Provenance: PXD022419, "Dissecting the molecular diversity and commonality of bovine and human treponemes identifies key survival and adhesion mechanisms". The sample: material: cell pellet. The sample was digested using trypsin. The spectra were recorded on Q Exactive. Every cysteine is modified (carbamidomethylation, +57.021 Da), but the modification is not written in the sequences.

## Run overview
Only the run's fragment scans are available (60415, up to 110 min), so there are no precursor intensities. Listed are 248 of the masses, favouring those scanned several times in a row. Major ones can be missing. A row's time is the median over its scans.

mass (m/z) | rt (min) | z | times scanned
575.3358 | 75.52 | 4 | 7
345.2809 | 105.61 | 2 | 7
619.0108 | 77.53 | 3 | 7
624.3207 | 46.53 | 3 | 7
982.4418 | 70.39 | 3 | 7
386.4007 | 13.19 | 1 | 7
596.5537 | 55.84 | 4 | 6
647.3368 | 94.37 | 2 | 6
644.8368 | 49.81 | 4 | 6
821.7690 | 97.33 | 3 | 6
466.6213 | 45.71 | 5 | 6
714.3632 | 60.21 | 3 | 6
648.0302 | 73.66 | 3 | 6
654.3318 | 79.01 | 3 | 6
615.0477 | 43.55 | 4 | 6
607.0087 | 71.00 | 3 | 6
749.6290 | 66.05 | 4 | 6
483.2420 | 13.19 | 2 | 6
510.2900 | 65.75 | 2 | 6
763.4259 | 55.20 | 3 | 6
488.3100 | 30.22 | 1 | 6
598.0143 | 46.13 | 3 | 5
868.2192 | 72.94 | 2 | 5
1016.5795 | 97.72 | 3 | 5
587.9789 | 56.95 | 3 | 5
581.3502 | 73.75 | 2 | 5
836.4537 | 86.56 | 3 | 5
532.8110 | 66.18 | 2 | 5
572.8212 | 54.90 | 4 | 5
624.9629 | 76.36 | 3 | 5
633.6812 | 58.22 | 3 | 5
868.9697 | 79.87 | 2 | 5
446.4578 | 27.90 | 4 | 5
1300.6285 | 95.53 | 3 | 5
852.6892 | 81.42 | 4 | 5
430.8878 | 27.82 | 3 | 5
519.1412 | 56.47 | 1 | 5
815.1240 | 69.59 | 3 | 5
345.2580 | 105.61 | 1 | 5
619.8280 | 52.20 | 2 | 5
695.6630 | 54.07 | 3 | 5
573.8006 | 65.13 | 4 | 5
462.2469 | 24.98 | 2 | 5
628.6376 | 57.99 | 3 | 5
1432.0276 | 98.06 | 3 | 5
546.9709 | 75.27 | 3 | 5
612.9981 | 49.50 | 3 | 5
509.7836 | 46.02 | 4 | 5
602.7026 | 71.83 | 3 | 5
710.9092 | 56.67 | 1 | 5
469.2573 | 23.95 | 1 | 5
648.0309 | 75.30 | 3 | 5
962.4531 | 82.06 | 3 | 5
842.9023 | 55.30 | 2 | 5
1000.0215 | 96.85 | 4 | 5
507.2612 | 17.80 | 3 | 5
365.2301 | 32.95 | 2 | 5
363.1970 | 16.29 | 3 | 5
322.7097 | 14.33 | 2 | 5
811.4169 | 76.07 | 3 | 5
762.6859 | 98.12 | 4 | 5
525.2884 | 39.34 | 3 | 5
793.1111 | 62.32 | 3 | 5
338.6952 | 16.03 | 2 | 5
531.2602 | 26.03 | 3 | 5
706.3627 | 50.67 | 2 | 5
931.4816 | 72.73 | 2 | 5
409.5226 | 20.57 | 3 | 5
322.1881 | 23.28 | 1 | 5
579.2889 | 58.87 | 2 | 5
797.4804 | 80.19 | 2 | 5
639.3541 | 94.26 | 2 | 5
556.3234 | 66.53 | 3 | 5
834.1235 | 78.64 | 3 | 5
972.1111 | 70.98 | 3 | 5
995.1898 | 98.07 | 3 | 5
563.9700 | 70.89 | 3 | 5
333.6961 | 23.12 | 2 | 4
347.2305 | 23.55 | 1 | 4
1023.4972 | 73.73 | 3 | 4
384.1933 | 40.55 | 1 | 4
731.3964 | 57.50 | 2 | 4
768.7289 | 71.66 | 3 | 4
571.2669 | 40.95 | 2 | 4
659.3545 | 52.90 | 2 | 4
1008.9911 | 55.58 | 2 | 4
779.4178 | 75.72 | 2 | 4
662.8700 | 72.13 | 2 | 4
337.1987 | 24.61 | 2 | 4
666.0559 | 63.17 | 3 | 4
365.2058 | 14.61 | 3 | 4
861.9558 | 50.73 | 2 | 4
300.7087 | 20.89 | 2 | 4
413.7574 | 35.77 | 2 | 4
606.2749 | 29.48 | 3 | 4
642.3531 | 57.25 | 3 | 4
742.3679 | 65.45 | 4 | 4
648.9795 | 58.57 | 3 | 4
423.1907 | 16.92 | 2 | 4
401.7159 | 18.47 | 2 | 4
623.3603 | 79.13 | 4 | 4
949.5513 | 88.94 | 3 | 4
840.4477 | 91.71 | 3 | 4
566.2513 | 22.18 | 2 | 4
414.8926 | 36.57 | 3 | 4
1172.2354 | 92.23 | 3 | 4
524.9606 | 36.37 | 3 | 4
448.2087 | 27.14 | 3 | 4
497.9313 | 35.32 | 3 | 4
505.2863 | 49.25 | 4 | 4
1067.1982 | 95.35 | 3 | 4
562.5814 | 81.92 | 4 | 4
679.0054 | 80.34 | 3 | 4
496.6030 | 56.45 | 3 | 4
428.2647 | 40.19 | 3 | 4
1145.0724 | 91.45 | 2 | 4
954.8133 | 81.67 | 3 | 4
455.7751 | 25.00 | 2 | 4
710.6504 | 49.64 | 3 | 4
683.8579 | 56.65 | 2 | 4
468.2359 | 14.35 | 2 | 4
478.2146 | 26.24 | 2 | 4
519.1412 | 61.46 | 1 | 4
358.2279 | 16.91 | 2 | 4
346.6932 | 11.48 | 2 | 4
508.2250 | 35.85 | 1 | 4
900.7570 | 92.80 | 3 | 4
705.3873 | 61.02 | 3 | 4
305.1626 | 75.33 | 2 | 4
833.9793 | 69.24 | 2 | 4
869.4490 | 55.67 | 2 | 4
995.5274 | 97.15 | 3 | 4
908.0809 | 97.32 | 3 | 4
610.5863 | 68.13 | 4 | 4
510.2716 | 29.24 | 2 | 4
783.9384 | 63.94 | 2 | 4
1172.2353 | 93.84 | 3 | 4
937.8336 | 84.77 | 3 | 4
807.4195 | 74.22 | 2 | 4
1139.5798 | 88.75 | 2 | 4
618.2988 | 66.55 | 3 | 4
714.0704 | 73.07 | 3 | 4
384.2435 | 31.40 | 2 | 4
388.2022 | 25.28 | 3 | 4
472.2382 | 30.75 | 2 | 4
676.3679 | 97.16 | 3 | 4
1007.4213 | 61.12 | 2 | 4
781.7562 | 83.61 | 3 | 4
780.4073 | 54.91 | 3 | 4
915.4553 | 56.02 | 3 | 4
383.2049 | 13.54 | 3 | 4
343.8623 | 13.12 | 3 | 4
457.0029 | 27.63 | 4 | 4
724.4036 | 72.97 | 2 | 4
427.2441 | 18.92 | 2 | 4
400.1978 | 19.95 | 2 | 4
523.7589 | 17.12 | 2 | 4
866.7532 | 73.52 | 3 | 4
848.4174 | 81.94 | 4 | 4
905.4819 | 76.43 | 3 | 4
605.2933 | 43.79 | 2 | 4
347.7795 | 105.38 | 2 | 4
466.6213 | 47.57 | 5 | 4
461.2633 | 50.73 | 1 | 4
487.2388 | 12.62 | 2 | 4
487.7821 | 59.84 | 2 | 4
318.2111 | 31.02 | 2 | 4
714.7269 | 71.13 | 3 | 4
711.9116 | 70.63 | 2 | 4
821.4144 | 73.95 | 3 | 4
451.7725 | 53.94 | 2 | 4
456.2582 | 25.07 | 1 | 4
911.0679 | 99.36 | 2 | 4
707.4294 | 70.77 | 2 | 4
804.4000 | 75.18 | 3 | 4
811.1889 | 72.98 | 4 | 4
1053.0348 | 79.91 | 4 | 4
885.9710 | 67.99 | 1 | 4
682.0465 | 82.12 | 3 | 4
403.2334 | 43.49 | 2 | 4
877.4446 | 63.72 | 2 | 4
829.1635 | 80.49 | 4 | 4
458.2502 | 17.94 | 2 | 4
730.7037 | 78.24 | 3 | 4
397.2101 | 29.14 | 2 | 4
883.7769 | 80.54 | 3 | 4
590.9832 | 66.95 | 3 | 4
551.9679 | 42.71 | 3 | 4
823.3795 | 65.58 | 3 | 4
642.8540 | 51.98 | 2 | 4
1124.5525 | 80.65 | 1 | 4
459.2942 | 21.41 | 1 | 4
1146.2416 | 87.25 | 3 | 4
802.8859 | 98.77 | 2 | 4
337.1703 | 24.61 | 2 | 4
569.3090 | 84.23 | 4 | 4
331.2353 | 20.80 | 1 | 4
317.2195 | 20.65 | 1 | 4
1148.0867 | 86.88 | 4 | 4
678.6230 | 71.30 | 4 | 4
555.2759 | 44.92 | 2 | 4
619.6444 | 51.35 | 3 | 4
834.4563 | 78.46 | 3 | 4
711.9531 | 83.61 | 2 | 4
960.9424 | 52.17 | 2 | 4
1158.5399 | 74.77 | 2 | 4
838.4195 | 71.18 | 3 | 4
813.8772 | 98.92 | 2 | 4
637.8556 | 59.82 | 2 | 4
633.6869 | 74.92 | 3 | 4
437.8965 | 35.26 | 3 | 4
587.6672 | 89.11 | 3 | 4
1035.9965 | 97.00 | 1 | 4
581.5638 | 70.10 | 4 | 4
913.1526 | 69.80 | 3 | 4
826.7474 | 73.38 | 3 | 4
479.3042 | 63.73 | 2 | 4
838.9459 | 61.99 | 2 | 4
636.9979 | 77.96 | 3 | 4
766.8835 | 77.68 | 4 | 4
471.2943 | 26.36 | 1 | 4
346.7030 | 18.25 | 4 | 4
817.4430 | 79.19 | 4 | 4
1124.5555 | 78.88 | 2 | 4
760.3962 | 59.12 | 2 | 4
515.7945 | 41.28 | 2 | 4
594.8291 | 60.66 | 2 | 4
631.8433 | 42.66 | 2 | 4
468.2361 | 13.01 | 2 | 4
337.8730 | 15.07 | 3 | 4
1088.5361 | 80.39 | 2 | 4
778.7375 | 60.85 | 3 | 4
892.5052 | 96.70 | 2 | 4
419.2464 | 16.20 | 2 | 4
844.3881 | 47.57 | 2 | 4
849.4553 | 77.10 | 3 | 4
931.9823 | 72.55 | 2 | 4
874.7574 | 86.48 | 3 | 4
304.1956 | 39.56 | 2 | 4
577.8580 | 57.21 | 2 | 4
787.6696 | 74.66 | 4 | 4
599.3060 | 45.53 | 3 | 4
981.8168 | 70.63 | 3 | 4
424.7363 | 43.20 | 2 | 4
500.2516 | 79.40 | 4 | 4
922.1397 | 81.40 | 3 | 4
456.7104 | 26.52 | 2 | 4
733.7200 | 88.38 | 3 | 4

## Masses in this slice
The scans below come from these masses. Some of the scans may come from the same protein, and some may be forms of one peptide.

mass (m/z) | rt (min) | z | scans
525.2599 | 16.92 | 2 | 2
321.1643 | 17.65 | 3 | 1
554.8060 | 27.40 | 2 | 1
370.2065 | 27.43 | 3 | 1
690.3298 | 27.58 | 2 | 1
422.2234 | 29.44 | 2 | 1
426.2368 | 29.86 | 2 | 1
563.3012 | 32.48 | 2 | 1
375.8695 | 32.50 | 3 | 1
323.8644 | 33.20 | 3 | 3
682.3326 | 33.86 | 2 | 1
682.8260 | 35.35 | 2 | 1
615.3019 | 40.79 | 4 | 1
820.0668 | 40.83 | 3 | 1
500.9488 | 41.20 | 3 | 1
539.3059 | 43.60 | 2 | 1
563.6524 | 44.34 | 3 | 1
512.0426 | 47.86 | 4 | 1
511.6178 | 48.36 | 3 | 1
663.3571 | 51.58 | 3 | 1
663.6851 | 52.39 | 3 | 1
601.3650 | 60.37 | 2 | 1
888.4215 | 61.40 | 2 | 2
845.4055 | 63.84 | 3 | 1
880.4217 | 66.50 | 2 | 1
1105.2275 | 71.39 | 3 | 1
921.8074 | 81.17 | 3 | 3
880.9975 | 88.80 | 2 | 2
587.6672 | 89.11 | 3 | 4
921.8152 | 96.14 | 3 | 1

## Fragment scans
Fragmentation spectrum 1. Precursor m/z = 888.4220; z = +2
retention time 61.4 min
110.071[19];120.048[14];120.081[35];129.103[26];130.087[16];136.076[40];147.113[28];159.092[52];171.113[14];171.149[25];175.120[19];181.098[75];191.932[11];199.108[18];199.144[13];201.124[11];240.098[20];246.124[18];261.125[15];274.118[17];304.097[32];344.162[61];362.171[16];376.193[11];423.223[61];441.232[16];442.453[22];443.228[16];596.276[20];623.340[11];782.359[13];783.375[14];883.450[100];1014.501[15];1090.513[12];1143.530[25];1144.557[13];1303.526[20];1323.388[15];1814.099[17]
Fragment assignments:
* 147.11 = y1 +K
* 423.22 = y3 +FE
* 623.34 = y5 +TV
* 883.45 = y7 +PY
* 1014.50 = y8 +M
* 1143.53 = y9 +E
* 129.10 = y1-18
* 130.09 = y1-17
* 304.10 = b3-18
* 344.16 = internal PYT-18
* 362.17 = internal PYT
* 441.23 = internal PTIE
* 120.08 = immonium F
* 136.08 = immonium Y
Best match: SSM(+15.99)PTIEMPYTVFEK, 0.90

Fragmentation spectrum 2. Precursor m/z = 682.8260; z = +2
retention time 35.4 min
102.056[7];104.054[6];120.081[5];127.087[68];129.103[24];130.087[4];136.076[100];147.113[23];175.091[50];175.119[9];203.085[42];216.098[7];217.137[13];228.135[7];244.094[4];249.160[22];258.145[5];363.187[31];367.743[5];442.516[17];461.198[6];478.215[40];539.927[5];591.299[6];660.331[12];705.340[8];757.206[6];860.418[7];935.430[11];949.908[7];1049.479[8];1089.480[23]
Fragment assignments:
* 147.11 = y1 +K
* 363.19 = y3 +SE
* 478.22 = y4 +N(+0.98)
* 591.30 = y5 +L
* 705.34 = y6 +N
* 935.43 = y8 +TE
* 1049.48 = y9 +N
* 203.09 = b2 +AM
* 1089.48 = b10
* 129.10 = y1-18
* 130.09 = y1-17
* 258.15 = y2-18
* 175.09 = a2
* 216.10 = internal NT
* 228.14 = internal IN
* 244.09 = internal EN
* 102.06 = immonium E
* 104.05 = immonium M
Best match: AMINTENLN(+0.98)SEK, 0.99

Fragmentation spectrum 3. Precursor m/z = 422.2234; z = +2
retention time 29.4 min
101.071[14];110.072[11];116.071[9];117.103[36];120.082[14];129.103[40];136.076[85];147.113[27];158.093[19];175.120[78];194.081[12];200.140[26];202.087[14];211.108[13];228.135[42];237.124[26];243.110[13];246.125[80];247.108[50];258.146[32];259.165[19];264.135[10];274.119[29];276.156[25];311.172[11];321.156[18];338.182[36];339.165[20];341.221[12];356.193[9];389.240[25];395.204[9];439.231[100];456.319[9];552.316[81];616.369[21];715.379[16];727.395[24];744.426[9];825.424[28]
Fragment assignments: none made
Best match: no peptide assigned

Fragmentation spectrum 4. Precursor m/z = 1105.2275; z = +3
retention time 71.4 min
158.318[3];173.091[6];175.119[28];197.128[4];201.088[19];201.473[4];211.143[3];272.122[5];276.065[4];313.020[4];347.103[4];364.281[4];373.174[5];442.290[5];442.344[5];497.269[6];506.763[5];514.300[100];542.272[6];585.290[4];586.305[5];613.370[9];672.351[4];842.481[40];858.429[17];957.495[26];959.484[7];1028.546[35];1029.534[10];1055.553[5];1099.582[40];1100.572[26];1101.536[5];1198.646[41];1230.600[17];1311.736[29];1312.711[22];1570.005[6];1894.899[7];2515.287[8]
Fragment assignments:
* 175.12 = y1 +R
* 514.30 = y4 +PLE
* 613.37 = y5 +V
* 842.48 = y7 +TQ
* 957.50 = y8 +D
* 1028.55 = y9 +A
* 1099.58 = y10 +A
* 1198.65 = y11 +V
* 1311.74 = y12 +I
* 373.17 = b8^2+
* 858.43 = b9 +L
* 959.48 = b10 +T
* 1101.54 = b12 +AA
* 1230.60 = b13 +E
* 672.35 = b14^2+ +I
* 497.27 = y4-17
* 506.76 = b11-18^2+
* 542.27 = b12-18^2+
* 173.09 = internal TA
* 197.13 = internal VP
* 201.09 = internal AE
* 211.14 = internal PL
* 276.07 = internal DC
* 347.10 = internal ADC
Best match: GTGGTKNELTAAEIAEADCIIVAADTQVPLER, 0.90

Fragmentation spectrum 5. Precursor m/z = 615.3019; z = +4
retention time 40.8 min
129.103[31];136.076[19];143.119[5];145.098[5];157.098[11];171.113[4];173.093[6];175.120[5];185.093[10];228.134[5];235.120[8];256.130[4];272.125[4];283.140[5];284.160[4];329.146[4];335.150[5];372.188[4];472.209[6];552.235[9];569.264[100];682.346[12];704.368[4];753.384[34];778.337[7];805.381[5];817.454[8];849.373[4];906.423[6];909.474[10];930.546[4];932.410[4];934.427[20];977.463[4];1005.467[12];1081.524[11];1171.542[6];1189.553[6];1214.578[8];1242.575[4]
Fragment assignments:
* 175.12 = y1 +R
* 335.15 = y2 +C
* 472.21 = y3 +H
* 569.26 = y4 +P
* 682.35 = y5 +I
* 753.38 = y6 +A
* 909.47 = y8 +GV
* 1081.52 = y10 +GD
* 157.10 = b2 +GV
* 805.38 = b7
* 934.43 = b8 +E
* 1005.47 = b9 +A
* 552.24 = y4-17
* 1189.55 = b11-18
* 129.10 = a2
* 143.12 = internal AV-28
* 145.10 = internal AT-28
* 171.11 = internal AV
* 173.09 = internal AT
* 228.13 = internal AVG
* 235.12 = internal PH
* 272.13 = internal VGD
* 329.15 = internal VGDG
* 136.08 = immonium Y
Best match: GVYAREEEATTAVGDGVAIPHCR, 0.99

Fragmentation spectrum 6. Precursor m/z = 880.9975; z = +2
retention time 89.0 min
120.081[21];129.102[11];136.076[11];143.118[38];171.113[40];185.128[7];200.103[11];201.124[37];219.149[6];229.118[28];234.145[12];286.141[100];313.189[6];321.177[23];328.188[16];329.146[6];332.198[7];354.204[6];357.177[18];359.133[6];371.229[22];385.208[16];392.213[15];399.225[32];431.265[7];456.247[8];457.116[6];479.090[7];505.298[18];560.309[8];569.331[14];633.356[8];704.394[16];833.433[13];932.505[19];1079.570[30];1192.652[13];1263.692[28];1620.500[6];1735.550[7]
Fragment assignments:
* 234.15 = y2 +SK
* 321.18 = y3 +S
* 392.21 = y4 +A
* 505.30 = y5 +L
* 633.36 = y6 +Q
* 704.39 = y7 +A
* 833.43 = y8 +E
* 932.51 = y9 +V
* 1079.57 = y10 +F
* 1192.65 = y11 +L
* 1263.69 = y12 +A
* 171.11 = b2 +GI
* 286.14 = b3 +D
* 399.23 = b4 +I
* 569.33 = b6 +VA
* 129.10 = y1-18
* 143.12 = a2
* 371.23 = a4
* 185.13 = internal AL
* 200.10 = internal AQ
* 201.12 = internal ID-28
* 229.12 = internal ID
* 313.19 = internal AQL
* 328.19 = internal DIV
* 329.15 = internal EAQ
* 332.20 = internal ALF
* 431.27 = internal VALF
* 120.08 = immonium F
Best match: GIDIVALFVEAQLASSK, 0.99

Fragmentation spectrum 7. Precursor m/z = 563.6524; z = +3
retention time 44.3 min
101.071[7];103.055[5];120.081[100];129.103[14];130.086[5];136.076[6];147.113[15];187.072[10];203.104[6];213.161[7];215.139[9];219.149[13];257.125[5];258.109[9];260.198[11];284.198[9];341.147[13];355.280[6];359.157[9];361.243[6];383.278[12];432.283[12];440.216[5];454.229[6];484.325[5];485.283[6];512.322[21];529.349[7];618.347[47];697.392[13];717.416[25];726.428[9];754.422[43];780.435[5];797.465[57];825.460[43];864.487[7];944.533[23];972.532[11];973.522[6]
Fragment assignments:
* 147.11 = y1 +K
* 260.20 = y2 +I
* 361.24 = y3 +T
* 432.28 = y4 +A
* 618.35 = y6 +GE
* 717.42 = y7 +V
* 864.49 = y8 +F
* 383.28 = b3 +RLI
* 512.32 = b4 +E
* 754.42 = b7 +QGG
* 825.46 = b8 +A
* 972.53 = b9 +F
* 129.10 = y1-18
* 130.09 = y1-17
* 355.28 = a3
* 484.33 = a4
* 726.43 = a7
* 797.47 = a8
* 944.53 = a9
* 187.07 = internal GE
* 215.14 = internal TI
* 258.11 = internal EQ
* 359.16 = internal GEAT
* 101.07 = immonium Q
* 120.08 = immonium F
Best match: RLIEQGGAFVGEATIK, 0.99

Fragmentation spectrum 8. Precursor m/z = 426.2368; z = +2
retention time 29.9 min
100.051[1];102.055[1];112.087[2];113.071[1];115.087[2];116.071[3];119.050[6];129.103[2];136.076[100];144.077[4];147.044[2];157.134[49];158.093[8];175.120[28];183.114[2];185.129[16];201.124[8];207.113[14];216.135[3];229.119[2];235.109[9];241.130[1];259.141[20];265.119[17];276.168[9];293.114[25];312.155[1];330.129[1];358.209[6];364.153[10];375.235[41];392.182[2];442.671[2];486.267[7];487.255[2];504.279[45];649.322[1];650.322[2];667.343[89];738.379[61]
Fragment assignments:
* 175.12 = y1 +R
* 276.17 = y2 +T
* 375.24 = y3 +V
* 504.28 = y4 +E
* 667.34 = y5 +Y
* 738.38 = y6 +A
* 185.13 = b2 +LA
* 158.09 = y1-17
* 259.14 = y2-17
* 358.21 = y3-17
* 486.27 = y4-18
* 487.26 = y4-17
* 650.32 = y5-17
* 157.13 = a2
* 183.11 = internal VT-18
* 201.12 = internal VT
* 207.11 = internal AY-28
* 229.12 = internal EV
* 235.11 = internal AY
* 265.12 = internal YE-28
* 293.11 = internal YE
* 364.15 = internal AYE
* 392.18 = internal YEV
* 102.06 = immonium E
* 112.09 = immonium R-17
* 136.08 = immonium Y
Best match: LAYEVTR, 0.99

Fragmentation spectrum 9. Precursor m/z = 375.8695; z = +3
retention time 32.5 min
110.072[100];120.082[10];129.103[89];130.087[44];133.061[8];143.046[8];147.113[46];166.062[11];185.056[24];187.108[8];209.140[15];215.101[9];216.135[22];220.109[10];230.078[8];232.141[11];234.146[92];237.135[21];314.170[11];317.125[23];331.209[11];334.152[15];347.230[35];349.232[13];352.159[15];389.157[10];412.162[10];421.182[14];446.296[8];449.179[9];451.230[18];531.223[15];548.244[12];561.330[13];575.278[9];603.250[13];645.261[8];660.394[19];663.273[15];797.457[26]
Fragment assignments:
* 147.11 = y1 +K
* 234.15 = y2 +S
* 347.23 = y3 +L
* 446.30 = y4 +V
* 561.33 = y5 +D
* 660.39 = y6 +V
* 797.46 = y7 +H
* 230.08 = b2 +DN
* 129.10 = y1-18
* 130.09 = y1-17
* 216.14 = y2-18
* 449.18 = b4-17
* 548.24 = b5-17
* 663.27 = b6-17
* 187.11 = internal VD-28
* 209.14 = internal VH-28
* 215.10 = internal VD
* 237.14 = internal VH
* 314.17 = internal VDV
* 451.23 = internal VHVD
* 110.07 = immonium H
Best match: DNVHVDVLSK, 0.99

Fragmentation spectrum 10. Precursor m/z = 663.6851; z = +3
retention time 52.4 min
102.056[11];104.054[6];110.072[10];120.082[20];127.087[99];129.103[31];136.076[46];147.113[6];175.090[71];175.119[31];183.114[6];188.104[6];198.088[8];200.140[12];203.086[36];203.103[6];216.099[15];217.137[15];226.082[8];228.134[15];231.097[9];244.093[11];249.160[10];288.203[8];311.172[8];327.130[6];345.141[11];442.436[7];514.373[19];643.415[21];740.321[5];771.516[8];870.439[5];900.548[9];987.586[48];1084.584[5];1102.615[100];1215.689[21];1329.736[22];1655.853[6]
Against scan 2, this peptide measures about 624.40 Da heavier. Shared peaks include that scan's b2. Shifted by that mass: that scan's y1 to 771.52 (y6 here), y3 to 987.59 (y8 here), y4 to 1102.62 (y9 here), y5 to 1215.69 (y10 here), y6 to 1329.74 (y11 here).
Fragment assignments:
* 175.12 = y1 +R
* 288.20 = y2 +L
* 514.37 = y4 +LI
* 643.42 = y5 +E
* 771.52 = y6 +K
* 900.55 = y7 +E
* 987.59 = y8 +S
* 1102.62 = y9 +N(+0.98)
* 1215.69 = y10 +L
* 1329.74 = y11 +N
* 203.09 = b2 +AM
* 1084.58 = y9-18
* 1655.85 = y14-18
* 175.09 = a2
* 188.10 = internal NT-28
* 198.09 = internal NT-18
* 200.14 = internal IN-28
* 203.10 = internal TE-28
* 216.10 = internal NT
* 226.08 = internal EN-18
* 228.13 = internal IN
* 231.10 = internal TE
* 244.09 = internal EN
* 327.13 = internal NTE-18
* 345.14 = internal NTE
* 102.06 = immonium E
* 104.05 = immonium M
Best match: AMINTENLN(+0.98)SEKELILR, 0.98

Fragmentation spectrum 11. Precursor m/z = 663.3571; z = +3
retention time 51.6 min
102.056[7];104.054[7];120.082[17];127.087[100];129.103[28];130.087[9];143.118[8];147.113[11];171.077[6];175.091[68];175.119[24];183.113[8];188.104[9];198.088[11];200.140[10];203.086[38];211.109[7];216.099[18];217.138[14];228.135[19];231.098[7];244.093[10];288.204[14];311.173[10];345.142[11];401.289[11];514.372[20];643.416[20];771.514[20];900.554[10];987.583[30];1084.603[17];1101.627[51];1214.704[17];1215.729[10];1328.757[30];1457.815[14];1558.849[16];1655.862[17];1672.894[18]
Against scan 10, the neutral mass is about 0.98 Da lighter. Shared peaks include scan 10's b2, y1, y2, y4, y5, y6, y7 and y8. Shifted by that mass: that scan's y9 to 1101.63, y10 to 1214.70, y11 to 1328.76.
Fragment assignments:
* 175.12 = y1 +R
* 288.20 = y2 +L
* 401.29 = y3 +I
* 514.37 = y4 +L
* 643.42 = y5 +E
* 771.51 = y6 +K
* 900.55 = y7 +E
* 987.58 = y8 +S
* 1101.63 = y9 +N
* 1214.70 = y10 +L
* 1328.76 = y11 +N
* 1558.85 = y13 +TE
* 1672.89 = y14 +N
* 203.09 = b2 +AM
* 1084.60 = y9-17
* 1655.86 = y14-17
* 175.09 = a2
* 188.10 = internal NT-28
* 198.09 = internal NT-18
* 200.14 = internal IN-28
* 216.10 = internal NT
* 228.14 = internal IN
* 231.10 = internal TE
* 244.09 = internal EN
* 345.14 = internal NTE
* 102.06 = immonium E
* 104.05 = immonium M
Best match: AMINTENLNSEKELILR, 0.99

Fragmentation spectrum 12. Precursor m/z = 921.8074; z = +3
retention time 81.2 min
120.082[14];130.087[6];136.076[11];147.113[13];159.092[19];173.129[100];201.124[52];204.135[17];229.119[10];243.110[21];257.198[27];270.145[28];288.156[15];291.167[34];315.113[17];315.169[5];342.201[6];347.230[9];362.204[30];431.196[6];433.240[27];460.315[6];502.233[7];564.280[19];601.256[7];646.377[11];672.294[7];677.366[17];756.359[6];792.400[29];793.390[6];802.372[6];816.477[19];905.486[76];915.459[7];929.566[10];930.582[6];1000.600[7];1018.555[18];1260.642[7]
Fragment assignments:
* 147.11 = y1 +K
* 204.14 = y2 +G
* 291.17 = y3 +S
* 362.20 = y4 +A
* 433.24 = y5 +A
* 564.28 = y6 +M
* 677.37 = y7 +L
* 792.40 = y8 +D
* 905.49 = y9 +I
* 1018.56 = y10 +I
* 201.12 = b2 +SI
* 288.16 = b3 +S
* 130.09 = y1-17
* 270.15 = b3-18
* 173.13 = a2
* 229.12 = internal ID
* 243.11 = internal NQ
* 315.17 = internal SLN
* 342.20 = internal IID
* 431.20 = internal DLMA
* 120.08 = immonium F
Best match: SISLNGFAGNKDDALNQIIDLMAASGK, 0.99

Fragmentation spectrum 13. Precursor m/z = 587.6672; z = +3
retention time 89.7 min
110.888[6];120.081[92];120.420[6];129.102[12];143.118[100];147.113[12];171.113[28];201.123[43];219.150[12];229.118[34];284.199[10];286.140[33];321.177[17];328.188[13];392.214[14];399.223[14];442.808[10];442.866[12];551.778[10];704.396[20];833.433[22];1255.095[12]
Same neutral mass as scan 6, at another charge. Recurring here: scan 6's b2, b3, b4, y3, y4, y7 and y8.
Fragment assignments:
* 147.11 = y1 +K
* 321.18 = y3 +SS
* 392.21 = y4 +A
* 704.40 = y7 +AQL
* 833.43 = y8 +E
* 171.11 = b2 +GI
* 286.14 = b3 +D
* 399.22 = b4 +I
* 129.10 = y1-18
* 143.12 = a2
* 201.12 = internal ID-28
* 229.12 = internal ID
* 284.20 = internal IVA
* 328.19 = internal DIV
* 120.08 = immonium F
Best match: GIDIVALFVEAQLASSK, 0.99

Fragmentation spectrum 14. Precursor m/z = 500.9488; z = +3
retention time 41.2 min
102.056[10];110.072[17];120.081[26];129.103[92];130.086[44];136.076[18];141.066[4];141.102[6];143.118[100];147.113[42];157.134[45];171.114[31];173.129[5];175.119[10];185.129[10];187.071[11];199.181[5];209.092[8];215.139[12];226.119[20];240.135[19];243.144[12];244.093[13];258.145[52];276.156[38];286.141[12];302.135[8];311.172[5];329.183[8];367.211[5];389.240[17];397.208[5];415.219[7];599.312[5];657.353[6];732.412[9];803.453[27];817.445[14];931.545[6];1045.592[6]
Fragment assignments:
* 147.11 = y1 +K
* 276.16 = y2 +E
* 389.24 = y3 +I
* 732.41 = y6 +ETL
* 803.45 = y7 +A
* 931.55 = y8 +K
* 1045.59 = y9 +N
* 171.11 = b2 +VA
* 286.14 = b3 +D
* 129.10 = y1-18
* 130.09 = y1-17
* 657.35 = y12-17^2+
* 143.12 = a2
* 258.15 = a3
* 187.07 = internal AD
* 215.14 = internal TL
* 243.14 = internal NK
* 244.09 = internal ADG
* 302.14 = internal AET
* 311.17 = internal KAE-18
* 329.18 = internal KAE
* 415.22 = internal AETL
* 102.06 = immonium E
Best match: VADGINKAETLIEK, 0.99

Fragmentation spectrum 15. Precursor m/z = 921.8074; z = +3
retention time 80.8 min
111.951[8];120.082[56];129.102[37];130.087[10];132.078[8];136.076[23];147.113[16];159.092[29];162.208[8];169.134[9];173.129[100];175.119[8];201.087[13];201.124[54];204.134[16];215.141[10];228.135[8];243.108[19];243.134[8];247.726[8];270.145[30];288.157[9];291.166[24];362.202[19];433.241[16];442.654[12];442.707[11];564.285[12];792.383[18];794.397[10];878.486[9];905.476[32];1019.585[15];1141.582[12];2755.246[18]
The same precursor as scan 12 and at about the same time. Recurring here: that scan's y1, y2, y3, y4, y5, y6, y8 and y9.
Fragment assignments:
* 147.11 = y1 +K
* 204.13 = y2 +G
* 291.17 = y3 +S
* 362.20 = y4 +A
* 433.24 = y5 +A
* 564.29 = y6 +M
* 792.38 = y8 +DL
* 905.48 = y9 +I
* 201.12 = b2 +SI
* 288.16 = b3 +S
* 129.10 = y1-18
* 130.09 = y1-17
* 270.15 = b3-18
* 173.13 = a2
* 228.14 = internal LN
* 243.11 = internal NQ
* 120.08 = immonium F
Best match: SISLNGFAGNKDDALNQIIDLMAASGK, 0.90

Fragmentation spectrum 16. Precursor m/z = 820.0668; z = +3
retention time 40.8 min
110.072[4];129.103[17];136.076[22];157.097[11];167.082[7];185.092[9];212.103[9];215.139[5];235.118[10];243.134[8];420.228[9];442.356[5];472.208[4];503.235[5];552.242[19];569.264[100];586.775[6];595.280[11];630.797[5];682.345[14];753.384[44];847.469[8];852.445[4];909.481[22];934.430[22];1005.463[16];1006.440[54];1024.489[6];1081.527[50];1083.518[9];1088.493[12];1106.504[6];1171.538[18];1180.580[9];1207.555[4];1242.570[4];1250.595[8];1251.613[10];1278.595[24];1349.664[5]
The same neutral mass as scan 5, in a different charge state and at about the same time. Recurring here: scan 5's b8, b9, y3, y4, y5, y6, y8 and y10.
Fragment assignments:
* 472.21 = y3 +HCR
* 569.26 = y4 +P
* 682.35 = y5 +I
* 753.38 = y6 +A
* 852.45 = y7 +V
* 909.48 = y8 +G
* 1024.49 = y9 +D
* 1081.53 = y10 +G
* 1180.58 = y11 +V
* 1251.61 = y12 +A
* 157.10 = b2 +GV
* 934.43 = b8
* 1005.46 = b9 +A
* 503.24 = b9^2+
* 1106.50 = b10 +T
* 1207.56 = b11 +T
* 1278.60 = b12 +A
* 552.24 = y4-17
* 1088.49 = b10-18
* 595.28 = b11-18^2+
* 630.80 = b12-18^2+
* 129.10 = a2
* 1250.60 = a12
* 235.12 = internal PH
* 110.07 = immonium H
* 136.08 = immonium Y
Best match: GVYAREEEATTAVGDGVAIPHCR, 0.99

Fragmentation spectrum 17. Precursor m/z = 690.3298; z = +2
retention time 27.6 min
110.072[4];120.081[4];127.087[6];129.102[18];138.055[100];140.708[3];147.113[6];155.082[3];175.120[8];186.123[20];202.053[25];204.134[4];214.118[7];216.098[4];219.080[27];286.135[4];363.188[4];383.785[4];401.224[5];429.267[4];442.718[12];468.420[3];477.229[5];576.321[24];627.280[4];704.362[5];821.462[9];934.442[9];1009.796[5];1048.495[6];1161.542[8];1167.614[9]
Fragment assignments:
* 147.11 = y1 +K
* 363.19 = y3 +SE
* 477.23 = y4 +N
* 704.36 = y6 +NL
* 934.44 = y8 +TE
* 1048.50 = y9 +N
* 219.08 = b2 +AM(+15.99)
* 129.10 = y1-18
* 155.08 = b2-64
Best match: AM(+15.99)INTENLNSEK, 0.99

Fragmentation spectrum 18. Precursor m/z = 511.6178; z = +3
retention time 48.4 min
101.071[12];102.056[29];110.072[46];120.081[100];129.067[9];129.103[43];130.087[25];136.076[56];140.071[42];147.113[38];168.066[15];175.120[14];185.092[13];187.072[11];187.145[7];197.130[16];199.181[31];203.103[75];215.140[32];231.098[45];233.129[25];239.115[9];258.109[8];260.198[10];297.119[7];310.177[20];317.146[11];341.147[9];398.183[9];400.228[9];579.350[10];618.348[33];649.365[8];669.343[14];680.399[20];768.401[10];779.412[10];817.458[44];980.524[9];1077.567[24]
Compared with scan 7, this peptide measures about 156.10 Da lighter. The peaks in common include scan 7's y1, y2 and y6.
Fragment assignments:
* 147.11 = y1 +K
* 260.20 = y2 +I
* 618.35 = y6
* 129.10 = y1-18
* 130.09 = y1-17
* 199.18 = a2
* 258.11 = internal GEA
* 101.07 = immonium Q
* 102.06 = immonium E
* 120.08 = immonium F
Best match: LIEQGGAFVGEATIK, 0.60
Probable co-eluting peptide: TEILPYHTLGVYK [z=3] - b2 231.10, y2 310.18, y5 579.35, y6 680.40, y7 817.46, y8 980.52, y9 1077.57

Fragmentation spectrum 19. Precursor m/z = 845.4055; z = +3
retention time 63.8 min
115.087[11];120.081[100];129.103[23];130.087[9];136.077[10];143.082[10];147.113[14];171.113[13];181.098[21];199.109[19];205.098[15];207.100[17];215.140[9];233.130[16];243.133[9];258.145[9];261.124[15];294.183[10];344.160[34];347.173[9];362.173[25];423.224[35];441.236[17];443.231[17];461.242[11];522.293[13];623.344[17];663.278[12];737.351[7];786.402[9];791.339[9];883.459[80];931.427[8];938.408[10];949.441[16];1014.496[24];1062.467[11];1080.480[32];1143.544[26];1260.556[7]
Relative to scan 1, the neutral mass is about 758.37 Da heavier. Shared peaks include scan 1's y1, y3, y5, y7, y8 and y9.
Fragment assignments:
* 147.11 = y1 +K
* 423.22 = y3 +FE
* 522.29 = y4 +V
* 623.34 = y5 +T
* 786.40 = y6 +Y
* 883.46 = y7 +P
* 1014.50 = y8 +M
* 1143.54 = y9 +E
* 143.08 = b2 +AA
* 347.17 = b4 +FG
* 949.44 = b11
* 1080.48 = b12 +M
* 129.10 = y1-18
* 130.09 = y1-17
* 258.15 = y2-18
* 931.43 = b11-18
* 1062.47 = b12-18
* 115.09 = a2
* 171.11 = internal PT-28
* 181.10 = internal PT-18
* 199.11 = internal PT
* 205.10 = internal FG
* 215.14 = internal TI
* 233.13 = internal PY-28
* 243.13 = internal IE
* 261.12 = internal PY
* 344.16 = internal PYT-18
* 362.17 = internal PYT
* 441.24 = internal PTIE
* 443.23 = internal MPTI
* 461.24 = internal PYTV
* 737.35 = internal PYTVFE
* 120.08 = immonium F
* 136.08 = immonium Y
Best match: AAFGAGGDKSSMPTIEMPYTVFEK, 0.99

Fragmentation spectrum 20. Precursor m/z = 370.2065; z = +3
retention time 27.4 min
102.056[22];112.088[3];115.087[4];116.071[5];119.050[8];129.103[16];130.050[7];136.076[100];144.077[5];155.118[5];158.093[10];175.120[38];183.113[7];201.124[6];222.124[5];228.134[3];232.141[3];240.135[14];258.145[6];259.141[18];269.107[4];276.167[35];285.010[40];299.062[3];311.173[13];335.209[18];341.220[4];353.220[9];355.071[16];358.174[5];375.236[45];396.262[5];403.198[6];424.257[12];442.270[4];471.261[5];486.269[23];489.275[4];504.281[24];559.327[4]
Relative to scan 8, this peptide measures about 257.14 Da heavier. The peaks in common include scan 8's y1, y2, y3 and y4. Shifted by that mass: that scan's b2 to 442.27 (b4 here).
Fragment assignments:
* 175.12 = y1 +R
* 276.17 = y2 +T
* 375.24 = y3 +V
* 504.28 = y4 +E
* 258.15 = b2 +EK
* 442.27 = b4 +LA
* 158.09 = y1-17
* 259.14 = y2-17
* 486.27 = y4-18
* 240.14 = b2-18
* 353.22 = b3-18
* 424.26 = b4-18
* 102.06 = a1
* 183.11 = internal VT-18
* 201.12 = internal VT
* 112.09 = immonium R-17
* 136.08 = immonium Y
Best match: EKLAYEVTR, 0.99

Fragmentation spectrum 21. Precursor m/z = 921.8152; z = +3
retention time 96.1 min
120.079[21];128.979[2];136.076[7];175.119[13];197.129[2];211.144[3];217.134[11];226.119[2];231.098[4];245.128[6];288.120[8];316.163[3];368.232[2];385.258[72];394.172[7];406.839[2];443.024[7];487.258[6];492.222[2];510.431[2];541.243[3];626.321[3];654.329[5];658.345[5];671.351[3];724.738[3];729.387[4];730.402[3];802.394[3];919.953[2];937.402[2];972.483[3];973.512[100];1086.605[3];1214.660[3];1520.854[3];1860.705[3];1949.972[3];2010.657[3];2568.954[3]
Fragment assignments:
* 175.12 = y1 +R
* 385.26 = y3 +PL
* 658.35 = y6 +ASD
* 729.39 = y7 +A
* 973.51 = y9 +PF
* 487.26 = y9^2+
* 1086.61 = y10 +I
* 1214.66 = y12 +GA
* 226.12 = b3 +AGP
* 671.35 = b7
* 802.39 = b8 +M
* 972.48 = b10 +GL
* 368.23 = y3-17
* 394.17 = b5-17
* 541.24 = b6-17
* 654.33 = b7-17
* 211.14 = internal IP
* 217.13 = internal PF-28
* 231.10 = internal TE
* 245.13 = internal PF
* 288.12 = internal TEG
* 316.16 = internal PFA
* 120.08 = immonium F
Best match: AGPANFIMGLSFITEGAIPFAASDPLR, 0.90

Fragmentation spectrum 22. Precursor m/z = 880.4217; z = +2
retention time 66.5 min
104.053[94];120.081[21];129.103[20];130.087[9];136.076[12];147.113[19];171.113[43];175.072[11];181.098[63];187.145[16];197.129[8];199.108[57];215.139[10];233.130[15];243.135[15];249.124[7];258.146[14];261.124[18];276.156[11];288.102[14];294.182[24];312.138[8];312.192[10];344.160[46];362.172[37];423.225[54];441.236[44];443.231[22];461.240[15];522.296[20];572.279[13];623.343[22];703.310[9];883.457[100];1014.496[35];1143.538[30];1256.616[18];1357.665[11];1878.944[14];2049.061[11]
Compared with scan 1, the neutral mass is about 16.00 Da lighter. Recurring here: scan 1's y1, y3, y5, y7, y8 and y9.
Fragment assignments:
* 147.11 = y1 +K
* 276.16 = y2 +E
* 423.23 = y3 +F
* 522.30 = y4 +V
* 623.34 = y5 +T
* 883.46 = y7 +PY
* 1014.50 = y8 +M
* 1143.54 = y9 +E
* 572.28 = y9^2+
* 1256.62 = y10 +I
* 1357.67 = y11 +T
* 175.07 = b2 +SS
* 129.10 = y1-18
* 130.09 = y1-17
* 258.15 = y2-18
* 288.10 = b3-18
* 171.11 = internal PT-28
* 181.10 = internal PT-18
* 187.15 = internal TI-28
* 197.13 = internal TI-18
* 199.11 = internal PT
* 215.14 = internal TI
* 233.13 = internal PY-28
* 243.14 = internal IE
* 261.12 = internal PY
* 294.18 = internal PTI-18
* 312.19 = internal PTI
* 344.16 = internal PYT-18
* 362.17 = internal PYT
* 441.24 = internal PTIE
* 443.23 = internal MPTI
* 461.24 = internal PYTV
* 104.05 = immonium M
* 120.08 = immonium F
* 136.08 = immonium Y
Best match: SSMPTIEMPYTVFEK, 0.99

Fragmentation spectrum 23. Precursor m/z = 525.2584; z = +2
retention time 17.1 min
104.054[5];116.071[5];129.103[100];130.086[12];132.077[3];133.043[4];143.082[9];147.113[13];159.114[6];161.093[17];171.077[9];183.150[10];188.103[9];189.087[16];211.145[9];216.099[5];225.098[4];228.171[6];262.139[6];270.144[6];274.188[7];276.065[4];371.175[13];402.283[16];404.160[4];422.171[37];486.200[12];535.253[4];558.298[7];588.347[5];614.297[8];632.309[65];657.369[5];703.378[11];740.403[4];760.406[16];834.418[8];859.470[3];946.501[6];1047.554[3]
Fragment assignments:
* 147.11 = y1 +K
* 402.28 = y3 +VR
* 588.35 = y5 +AD
* 703.38 = y6 +D
* 834.42 = y7 +M
* 216.10 = b2 +NT
* 129.10 = y1-18
* 130.09 = y1-17
* 188.10 = a2
* 104.05 = immonium M
Best match: NTMDADVRK, 0.99
Probable co-eluting peptide: TSVKPICDK [z=2] - b2 189.09, y2 262.14, y3 422.17, y4 535.25, y5 632.31, y6 760.41, y7 859.47, y8 946.50

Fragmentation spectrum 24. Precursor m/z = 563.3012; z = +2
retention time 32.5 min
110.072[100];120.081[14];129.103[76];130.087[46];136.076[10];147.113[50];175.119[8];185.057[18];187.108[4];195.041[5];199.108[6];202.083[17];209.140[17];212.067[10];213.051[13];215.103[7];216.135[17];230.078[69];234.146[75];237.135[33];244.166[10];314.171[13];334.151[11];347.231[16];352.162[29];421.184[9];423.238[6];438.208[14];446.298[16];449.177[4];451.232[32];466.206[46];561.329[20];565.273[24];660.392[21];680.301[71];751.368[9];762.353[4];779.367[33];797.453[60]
Same neutral mass as scan 9, in a different charge state and at about the same time. Shared peaks include scan 9's b2, y1, y2, y3, y4, y5, y6 and y7.
Fragment assignments:
* 147.11 = y1 +K
* 234.15 = y2 +S
* 347.23 = y3 +L
* 446.30 = y4 +V
* 561.33 = y5 +D
* 660.39 = y6 +V
* 797.45 = y7 +H
* 230.08 = b2 +DN
* 466.21 = b4 +VH
* 565.27 = b5 +V
* 680.30 = b6 +D
* 779.37 = b7 +V
* 129.10 = y1-18
* 130.09 = y1-17
* 216.14 = y2-18
* 212.07 = b2-18
* 213.05 = b2-17
* 449.18 = b4-17
* 202.08 = a2
* 438.21 = a4
* 187.11 = internal VD-28
* 209.14 = internal VH-28
* 215.10 = internal VD
* 237.14 = internal VH
* 314.17 = internal VDV
* 352.16 = internal HVD
* 451.23 = internal VHVD
* 110.07 = immonium H
Best match: DNVHVDVLSK, 0.99

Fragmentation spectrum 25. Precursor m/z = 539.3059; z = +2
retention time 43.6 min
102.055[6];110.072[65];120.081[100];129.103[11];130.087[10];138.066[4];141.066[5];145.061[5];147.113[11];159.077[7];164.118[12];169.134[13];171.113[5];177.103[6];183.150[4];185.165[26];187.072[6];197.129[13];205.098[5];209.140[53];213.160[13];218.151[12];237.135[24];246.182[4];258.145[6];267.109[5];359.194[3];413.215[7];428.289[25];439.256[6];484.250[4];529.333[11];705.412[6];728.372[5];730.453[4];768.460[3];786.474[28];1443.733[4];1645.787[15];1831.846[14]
Fragment assignments:
* 147.11 = y1 +K
* 218.15 = y2 +A
* 428.29 = y4 +PI
* 529.33 = y5 +T
* 786.47 = y8 +GSI
* 145.06 = b2 +SG
* 129.10 = y1-18
* 130.09 = y1-17
* 768.46 = y8-18
* 258.15 = internal GSI
* 359.19 = internal GSIT
* 120.08 = immonium F
Best match: SGFGSITPIAK, 0.90
Probable co-eluting peptide: VLIGESDTLERSEPFAHEK [z=4] - b2 213.16, y3 413.22, y4 484.25, y6 728.37, y12 1443.73, y14 1645.79, y16 1831.85

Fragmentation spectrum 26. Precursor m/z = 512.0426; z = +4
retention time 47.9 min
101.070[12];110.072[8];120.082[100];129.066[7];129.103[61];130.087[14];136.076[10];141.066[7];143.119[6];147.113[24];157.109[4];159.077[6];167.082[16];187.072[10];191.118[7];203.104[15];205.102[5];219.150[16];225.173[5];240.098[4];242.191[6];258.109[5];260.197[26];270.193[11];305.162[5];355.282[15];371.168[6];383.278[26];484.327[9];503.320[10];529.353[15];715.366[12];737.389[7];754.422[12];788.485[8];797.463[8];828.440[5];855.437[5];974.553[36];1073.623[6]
Compared with scan 7, this peptide measures about 356.21 Da heavier. The peaks in common include that scan's b3, b7, y1 and y2. Moved by the same mass: that scan's y4 to 788.49 (y7 here), y6 to 974.55 (y9 here), y7 to 1073.62 (y10 here).
Fragment assignments:
* 147.11 = y1 +K
* 260.20 = y2 +I
* 503.32 = y4 +KD
* 788.49 = y7 +ATI
* 974.55 = y9 +GE
* 1073.62 = y10 +V
* 270.19 = b2 +RL
* 383.28 = b3 +I
* 754.42 = b7
* 129.10 = y1-18
* 130.09 = y1-17
* 737.39 = b7-17
* 355.28 = a3
* 129.07 = internal GA
* 159.08 = internal GE-28
* 187.07 = internal GE
* 240.10 = internal EQ-18
* 258.11 = internal EQ
* 101.07 = immonium Q
* 120.08 = immonium F
Best match: RLIEQGGAFVGEATIKDIK, 0.99

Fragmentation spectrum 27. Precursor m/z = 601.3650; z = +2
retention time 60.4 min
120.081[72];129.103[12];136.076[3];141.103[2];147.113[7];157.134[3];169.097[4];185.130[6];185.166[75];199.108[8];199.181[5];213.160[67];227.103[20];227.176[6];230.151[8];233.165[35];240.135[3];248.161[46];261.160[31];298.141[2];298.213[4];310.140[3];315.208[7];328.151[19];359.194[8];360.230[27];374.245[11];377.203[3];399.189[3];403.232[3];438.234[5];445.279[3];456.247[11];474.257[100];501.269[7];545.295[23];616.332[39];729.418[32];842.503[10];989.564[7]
Fragment assignments:
* 147.11 = y1 +K
* 248.16 = y2 +T
* 377.20 = y3 +E
* 474.26 = y4 +P
* 545.30 = y5 +A
* 616.33 = y6 +A
* 729.42 = y7 +I
* 842.50 = y8 +L
* 989.56 = y9 +F
* 213.16 = b2 +VL
* 360.23 = b3 +F
* 129.10 = y1-18
* 230.15 = y2-18
* 359.19 = y3-18
* 456.25 = y4-18
* 185.17 = a2
* 141.10 = internal AP-28
* 157.13 = internal IA-28
* 169.10 = internal AP
* 185.13 = internal IA
* 199.11 = internal PE-28
* 199.18 = internal LI-28
* 227.10 = internal PE
* 227.18 = internal LI
* 233.17 = internal LF-28
* 240.14 = internal AAP
* 261.16 = internal LF
* 298.14 = internal APE
* 298.21 = internal LIA
* 310.14 = internal PET-18
* 328.15 = internal PET
* 374.25 = internal LFL
* 399.19 = internal APET
* 445.28 = internal FLIA
* 120.08 = immonium F
Best match: VLFLIAAPETK, 0.99

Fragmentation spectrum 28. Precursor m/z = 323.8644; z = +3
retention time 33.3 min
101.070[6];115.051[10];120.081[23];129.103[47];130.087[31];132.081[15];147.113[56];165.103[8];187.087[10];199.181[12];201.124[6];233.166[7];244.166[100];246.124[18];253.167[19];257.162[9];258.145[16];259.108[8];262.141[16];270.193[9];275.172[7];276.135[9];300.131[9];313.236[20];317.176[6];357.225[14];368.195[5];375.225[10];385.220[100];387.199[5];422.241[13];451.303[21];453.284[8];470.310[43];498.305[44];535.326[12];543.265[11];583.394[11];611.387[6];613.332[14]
Fragment assignments:
* 147.11 = y1 +K
* 244.17 = y2 +P
* 270.19 = b2 +IR
* 385.22 = b3 +D
* 498.31 = b4 +L
* 611.39 = b5 +L
* 129.10 = y1-18
* 130.09 = y1-17
* 253.17 = b2-17
* 368.20 = b3-17
* 357.23 = a3
* 470.31 = a4
* 583.39 = a5
Best match: IRDLLDPK, 0.99

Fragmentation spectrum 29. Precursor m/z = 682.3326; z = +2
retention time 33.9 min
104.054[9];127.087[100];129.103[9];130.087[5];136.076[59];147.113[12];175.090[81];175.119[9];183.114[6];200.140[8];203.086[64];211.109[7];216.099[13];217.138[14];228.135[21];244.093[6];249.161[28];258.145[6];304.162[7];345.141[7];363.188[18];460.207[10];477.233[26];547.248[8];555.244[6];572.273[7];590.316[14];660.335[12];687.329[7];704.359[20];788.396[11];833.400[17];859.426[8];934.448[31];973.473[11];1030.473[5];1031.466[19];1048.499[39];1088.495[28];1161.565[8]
Compared with scan 2, the neutral mass is about 0.99 Da lighter. Recurring here: that scan's b2, y1 and y3. Moved by the same mass: scan 2's b10 to 1088.50, y4 to 477.23, y5 to 590.32, y6 to 704.36, y8 to 934.45.
Fragment assignments:
* 147.11 = y1 +K
* 363.19 = y3 +SE
* 477.23 = y4 +N
* 590.32 = y5 +L
* 704.36 = y6 +N
* 833.40 = y7 +E
* 934.45 = y8 +T
* 1048.50 = y9 +N
* 1161.57 = y10 +I
* 203.09 = b2 +AM
* 1088.50 = b10
* 129.10 = y1-18
* 130.09 = y1-17
* 258.15 = y2-18
* 460.21 = y4-17
* 687.33 = y6-17
* 1030.47 = y9-18
* 1031.47 = y9-17
* 175.09 = a2
* 200.14 = internal IN-28
* 216.10 = internal NT
* 228.14 = internal IN
* 244.09 = internal EN
* 345.14 = internal NTE
* 104.05 = immonium M
Best match: AMINTENLNSEK, 0.99
Probable co-eluting peptide: YLDNAQLNEER [z=2] - y1 175.12, y2 304.16, y4 547.25, y5 660.34, y6 788.40, y7 859.43, y8 973.47

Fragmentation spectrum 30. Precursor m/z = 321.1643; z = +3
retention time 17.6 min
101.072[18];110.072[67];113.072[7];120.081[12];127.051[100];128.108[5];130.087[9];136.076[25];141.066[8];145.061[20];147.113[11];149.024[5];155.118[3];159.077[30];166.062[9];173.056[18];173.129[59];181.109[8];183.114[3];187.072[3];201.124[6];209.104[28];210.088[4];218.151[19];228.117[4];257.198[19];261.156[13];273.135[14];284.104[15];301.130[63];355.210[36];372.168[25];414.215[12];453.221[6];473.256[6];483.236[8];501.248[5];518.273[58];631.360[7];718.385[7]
Fragment assignments:
* 147.11 = y1 +K
* 218.15 = y2 +A
* 355.21 = y3 +H
* 518.27 = y4 +Y
* 631.36 = y5 +I
* 718.39 = y6 +S
* 173.06 = b2 +GD
* 130.09 = y1-17
* 201.12 = y2-17
* 501.25 = y4-17
* 145.06 = a2
* 372.17 = internal YHA
* 414.22 = internal IYH
* 110.07 = immonium H
* 136.08 = immonium Y
Best match: GDASIYHAK, 0.99

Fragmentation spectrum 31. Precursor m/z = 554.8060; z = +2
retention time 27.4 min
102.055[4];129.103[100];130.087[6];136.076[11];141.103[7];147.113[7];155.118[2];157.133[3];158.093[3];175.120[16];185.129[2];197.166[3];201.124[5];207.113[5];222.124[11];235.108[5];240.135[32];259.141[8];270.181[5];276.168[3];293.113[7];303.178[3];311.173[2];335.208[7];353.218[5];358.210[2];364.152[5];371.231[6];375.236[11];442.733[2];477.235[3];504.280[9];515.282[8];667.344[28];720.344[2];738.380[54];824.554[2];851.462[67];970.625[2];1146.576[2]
The same neutral mass as scan 20, in a different charge state and at about the same time. Recurring here: scan 20's y1, y2, y3 and y4.
Fragment assignments:
* 175.12 = y1 +R
* 276.17 = y2 +T
* 375.24 = y3 +V
* 504.28 = y4 +E
* 667.34 = y5 +Y
* 738.38 = y6 +A
* 851.46 = y7 +L
* 371.23 = b3 +EKL
* 158.09 = y1-17
* 259.14 = y2-17
* 358.21 = y3-17
* 240.14 = b2-18
* 353.22 = b3-18
* 102.06 = a1
* 157.13 = internal LA-28
* 185.13 = internal LA
* 201.12 = internal VT
* 207.11 = internal AY-28
* 235.11 = internal AY
* 293.11 = internal YE
* 364.15 = internal AYE
* 477.24 = internal LAYE
* 136.08 = immonium Y
Best match: EKLAYEVTR, 0.99

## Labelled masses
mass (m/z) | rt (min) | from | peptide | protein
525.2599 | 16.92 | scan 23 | NTMDADVRK | tyrS
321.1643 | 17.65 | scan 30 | GDASIYHAK | fruA
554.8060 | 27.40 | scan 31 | EKLAYEVTR | tyrS
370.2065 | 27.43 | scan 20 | EKLAYEVTR | tyrS
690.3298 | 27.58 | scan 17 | AM(+15.99)INTENLNSEK | tyrS
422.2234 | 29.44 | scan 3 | not assigned | -
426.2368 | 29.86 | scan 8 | LAYEVTR | tyrS
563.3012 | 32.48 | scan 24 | DNVHVDVLSK | fruA
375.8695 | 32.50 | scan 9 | DNVHVDVLSK | fruA
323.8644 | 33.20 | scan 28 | IRDLLDPK | fruA
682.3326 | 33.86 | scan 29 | AMINTENLNSEK | tyrS
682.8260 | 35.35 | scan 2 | AMINTENLN(+0.98)SEK | tyrS
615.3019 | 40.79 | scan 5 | GVYAREEEATTAVGDGVAIPHCR | fruA
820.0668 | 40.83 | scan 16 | GVYAREEEATTAVGDGVAIPHCR | fruA
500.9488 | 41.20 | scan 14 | VADGINKAETLIEK | fruA
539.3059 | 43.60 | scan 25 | SGFGSITPIAK | fruA
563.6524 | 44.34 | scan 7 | RLIEQGGAFVGEATIK | tyrS
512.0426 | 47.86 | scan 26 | RLIEQGGAFVGEATIKDIK | tyrS
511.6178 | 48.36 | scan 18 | LIEQGGAFVGEATIK (uncertain) | tyrS, if the peptide is right
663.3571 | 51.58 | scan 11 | AMINTENLNSEKELILR | tyrS
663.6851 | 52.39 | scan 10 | AMINTENLN(+0.98)SEKELILR | tyrS
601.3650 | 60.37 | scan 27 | VLFLIAAPETK | fruA
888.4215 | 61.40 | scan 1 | SSM(+15.99)PTIEMPYTVFEK | tyrS
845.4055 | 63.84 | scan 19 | AAFGAGGDKSSMPTIEMPYTVFEK | tyrS
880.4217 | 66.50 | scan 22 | SSMPTIEMPYTVFEK | tyrS
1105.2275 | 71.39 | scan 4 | GTGGTKNELTAAEIAEADCIIVAADTQVPLER | fruA
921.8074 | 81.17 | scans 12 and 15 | SISLNGFAGNKDDALNQIIDLMAASGK | fruA
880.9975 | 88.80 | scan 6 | GIDIVALFVEAQLASSK | tyrS
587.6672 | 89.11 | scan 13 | GIDIVALFVEAQLASSK | tyrS
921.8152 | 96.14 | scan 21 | AGPANFIMGLSFITEGAIPFAASDPLR | fruA

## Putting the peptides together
- Scans 1, 2, 6, 7, 8, 10, 11, 13, 17, 19, 20, 22, 23, 26, 29 and 31: 10 peptides of Tyrosine--tRNA ligase (tyrS, A0A0B7H1I0, Treponema phagedenis). These scans cover residues 255-263, 289-297, 314-354 and 359-394 of its 406 residues. Scan 18 may belong here too.
- Scans 4, 5, 9, 12, 14, 15, 16, 21, 24, 25, 27, 28 and 30: 10 peptides of PTS fructose transporter subunit IIC (fruA, A0A0B7GV04, Treponema phagedenis). These scans cover residues 3-37, 47-69, 99-119, 207-238, 249-262, 266-274, 339-349 and 544-570 of its 636 residues.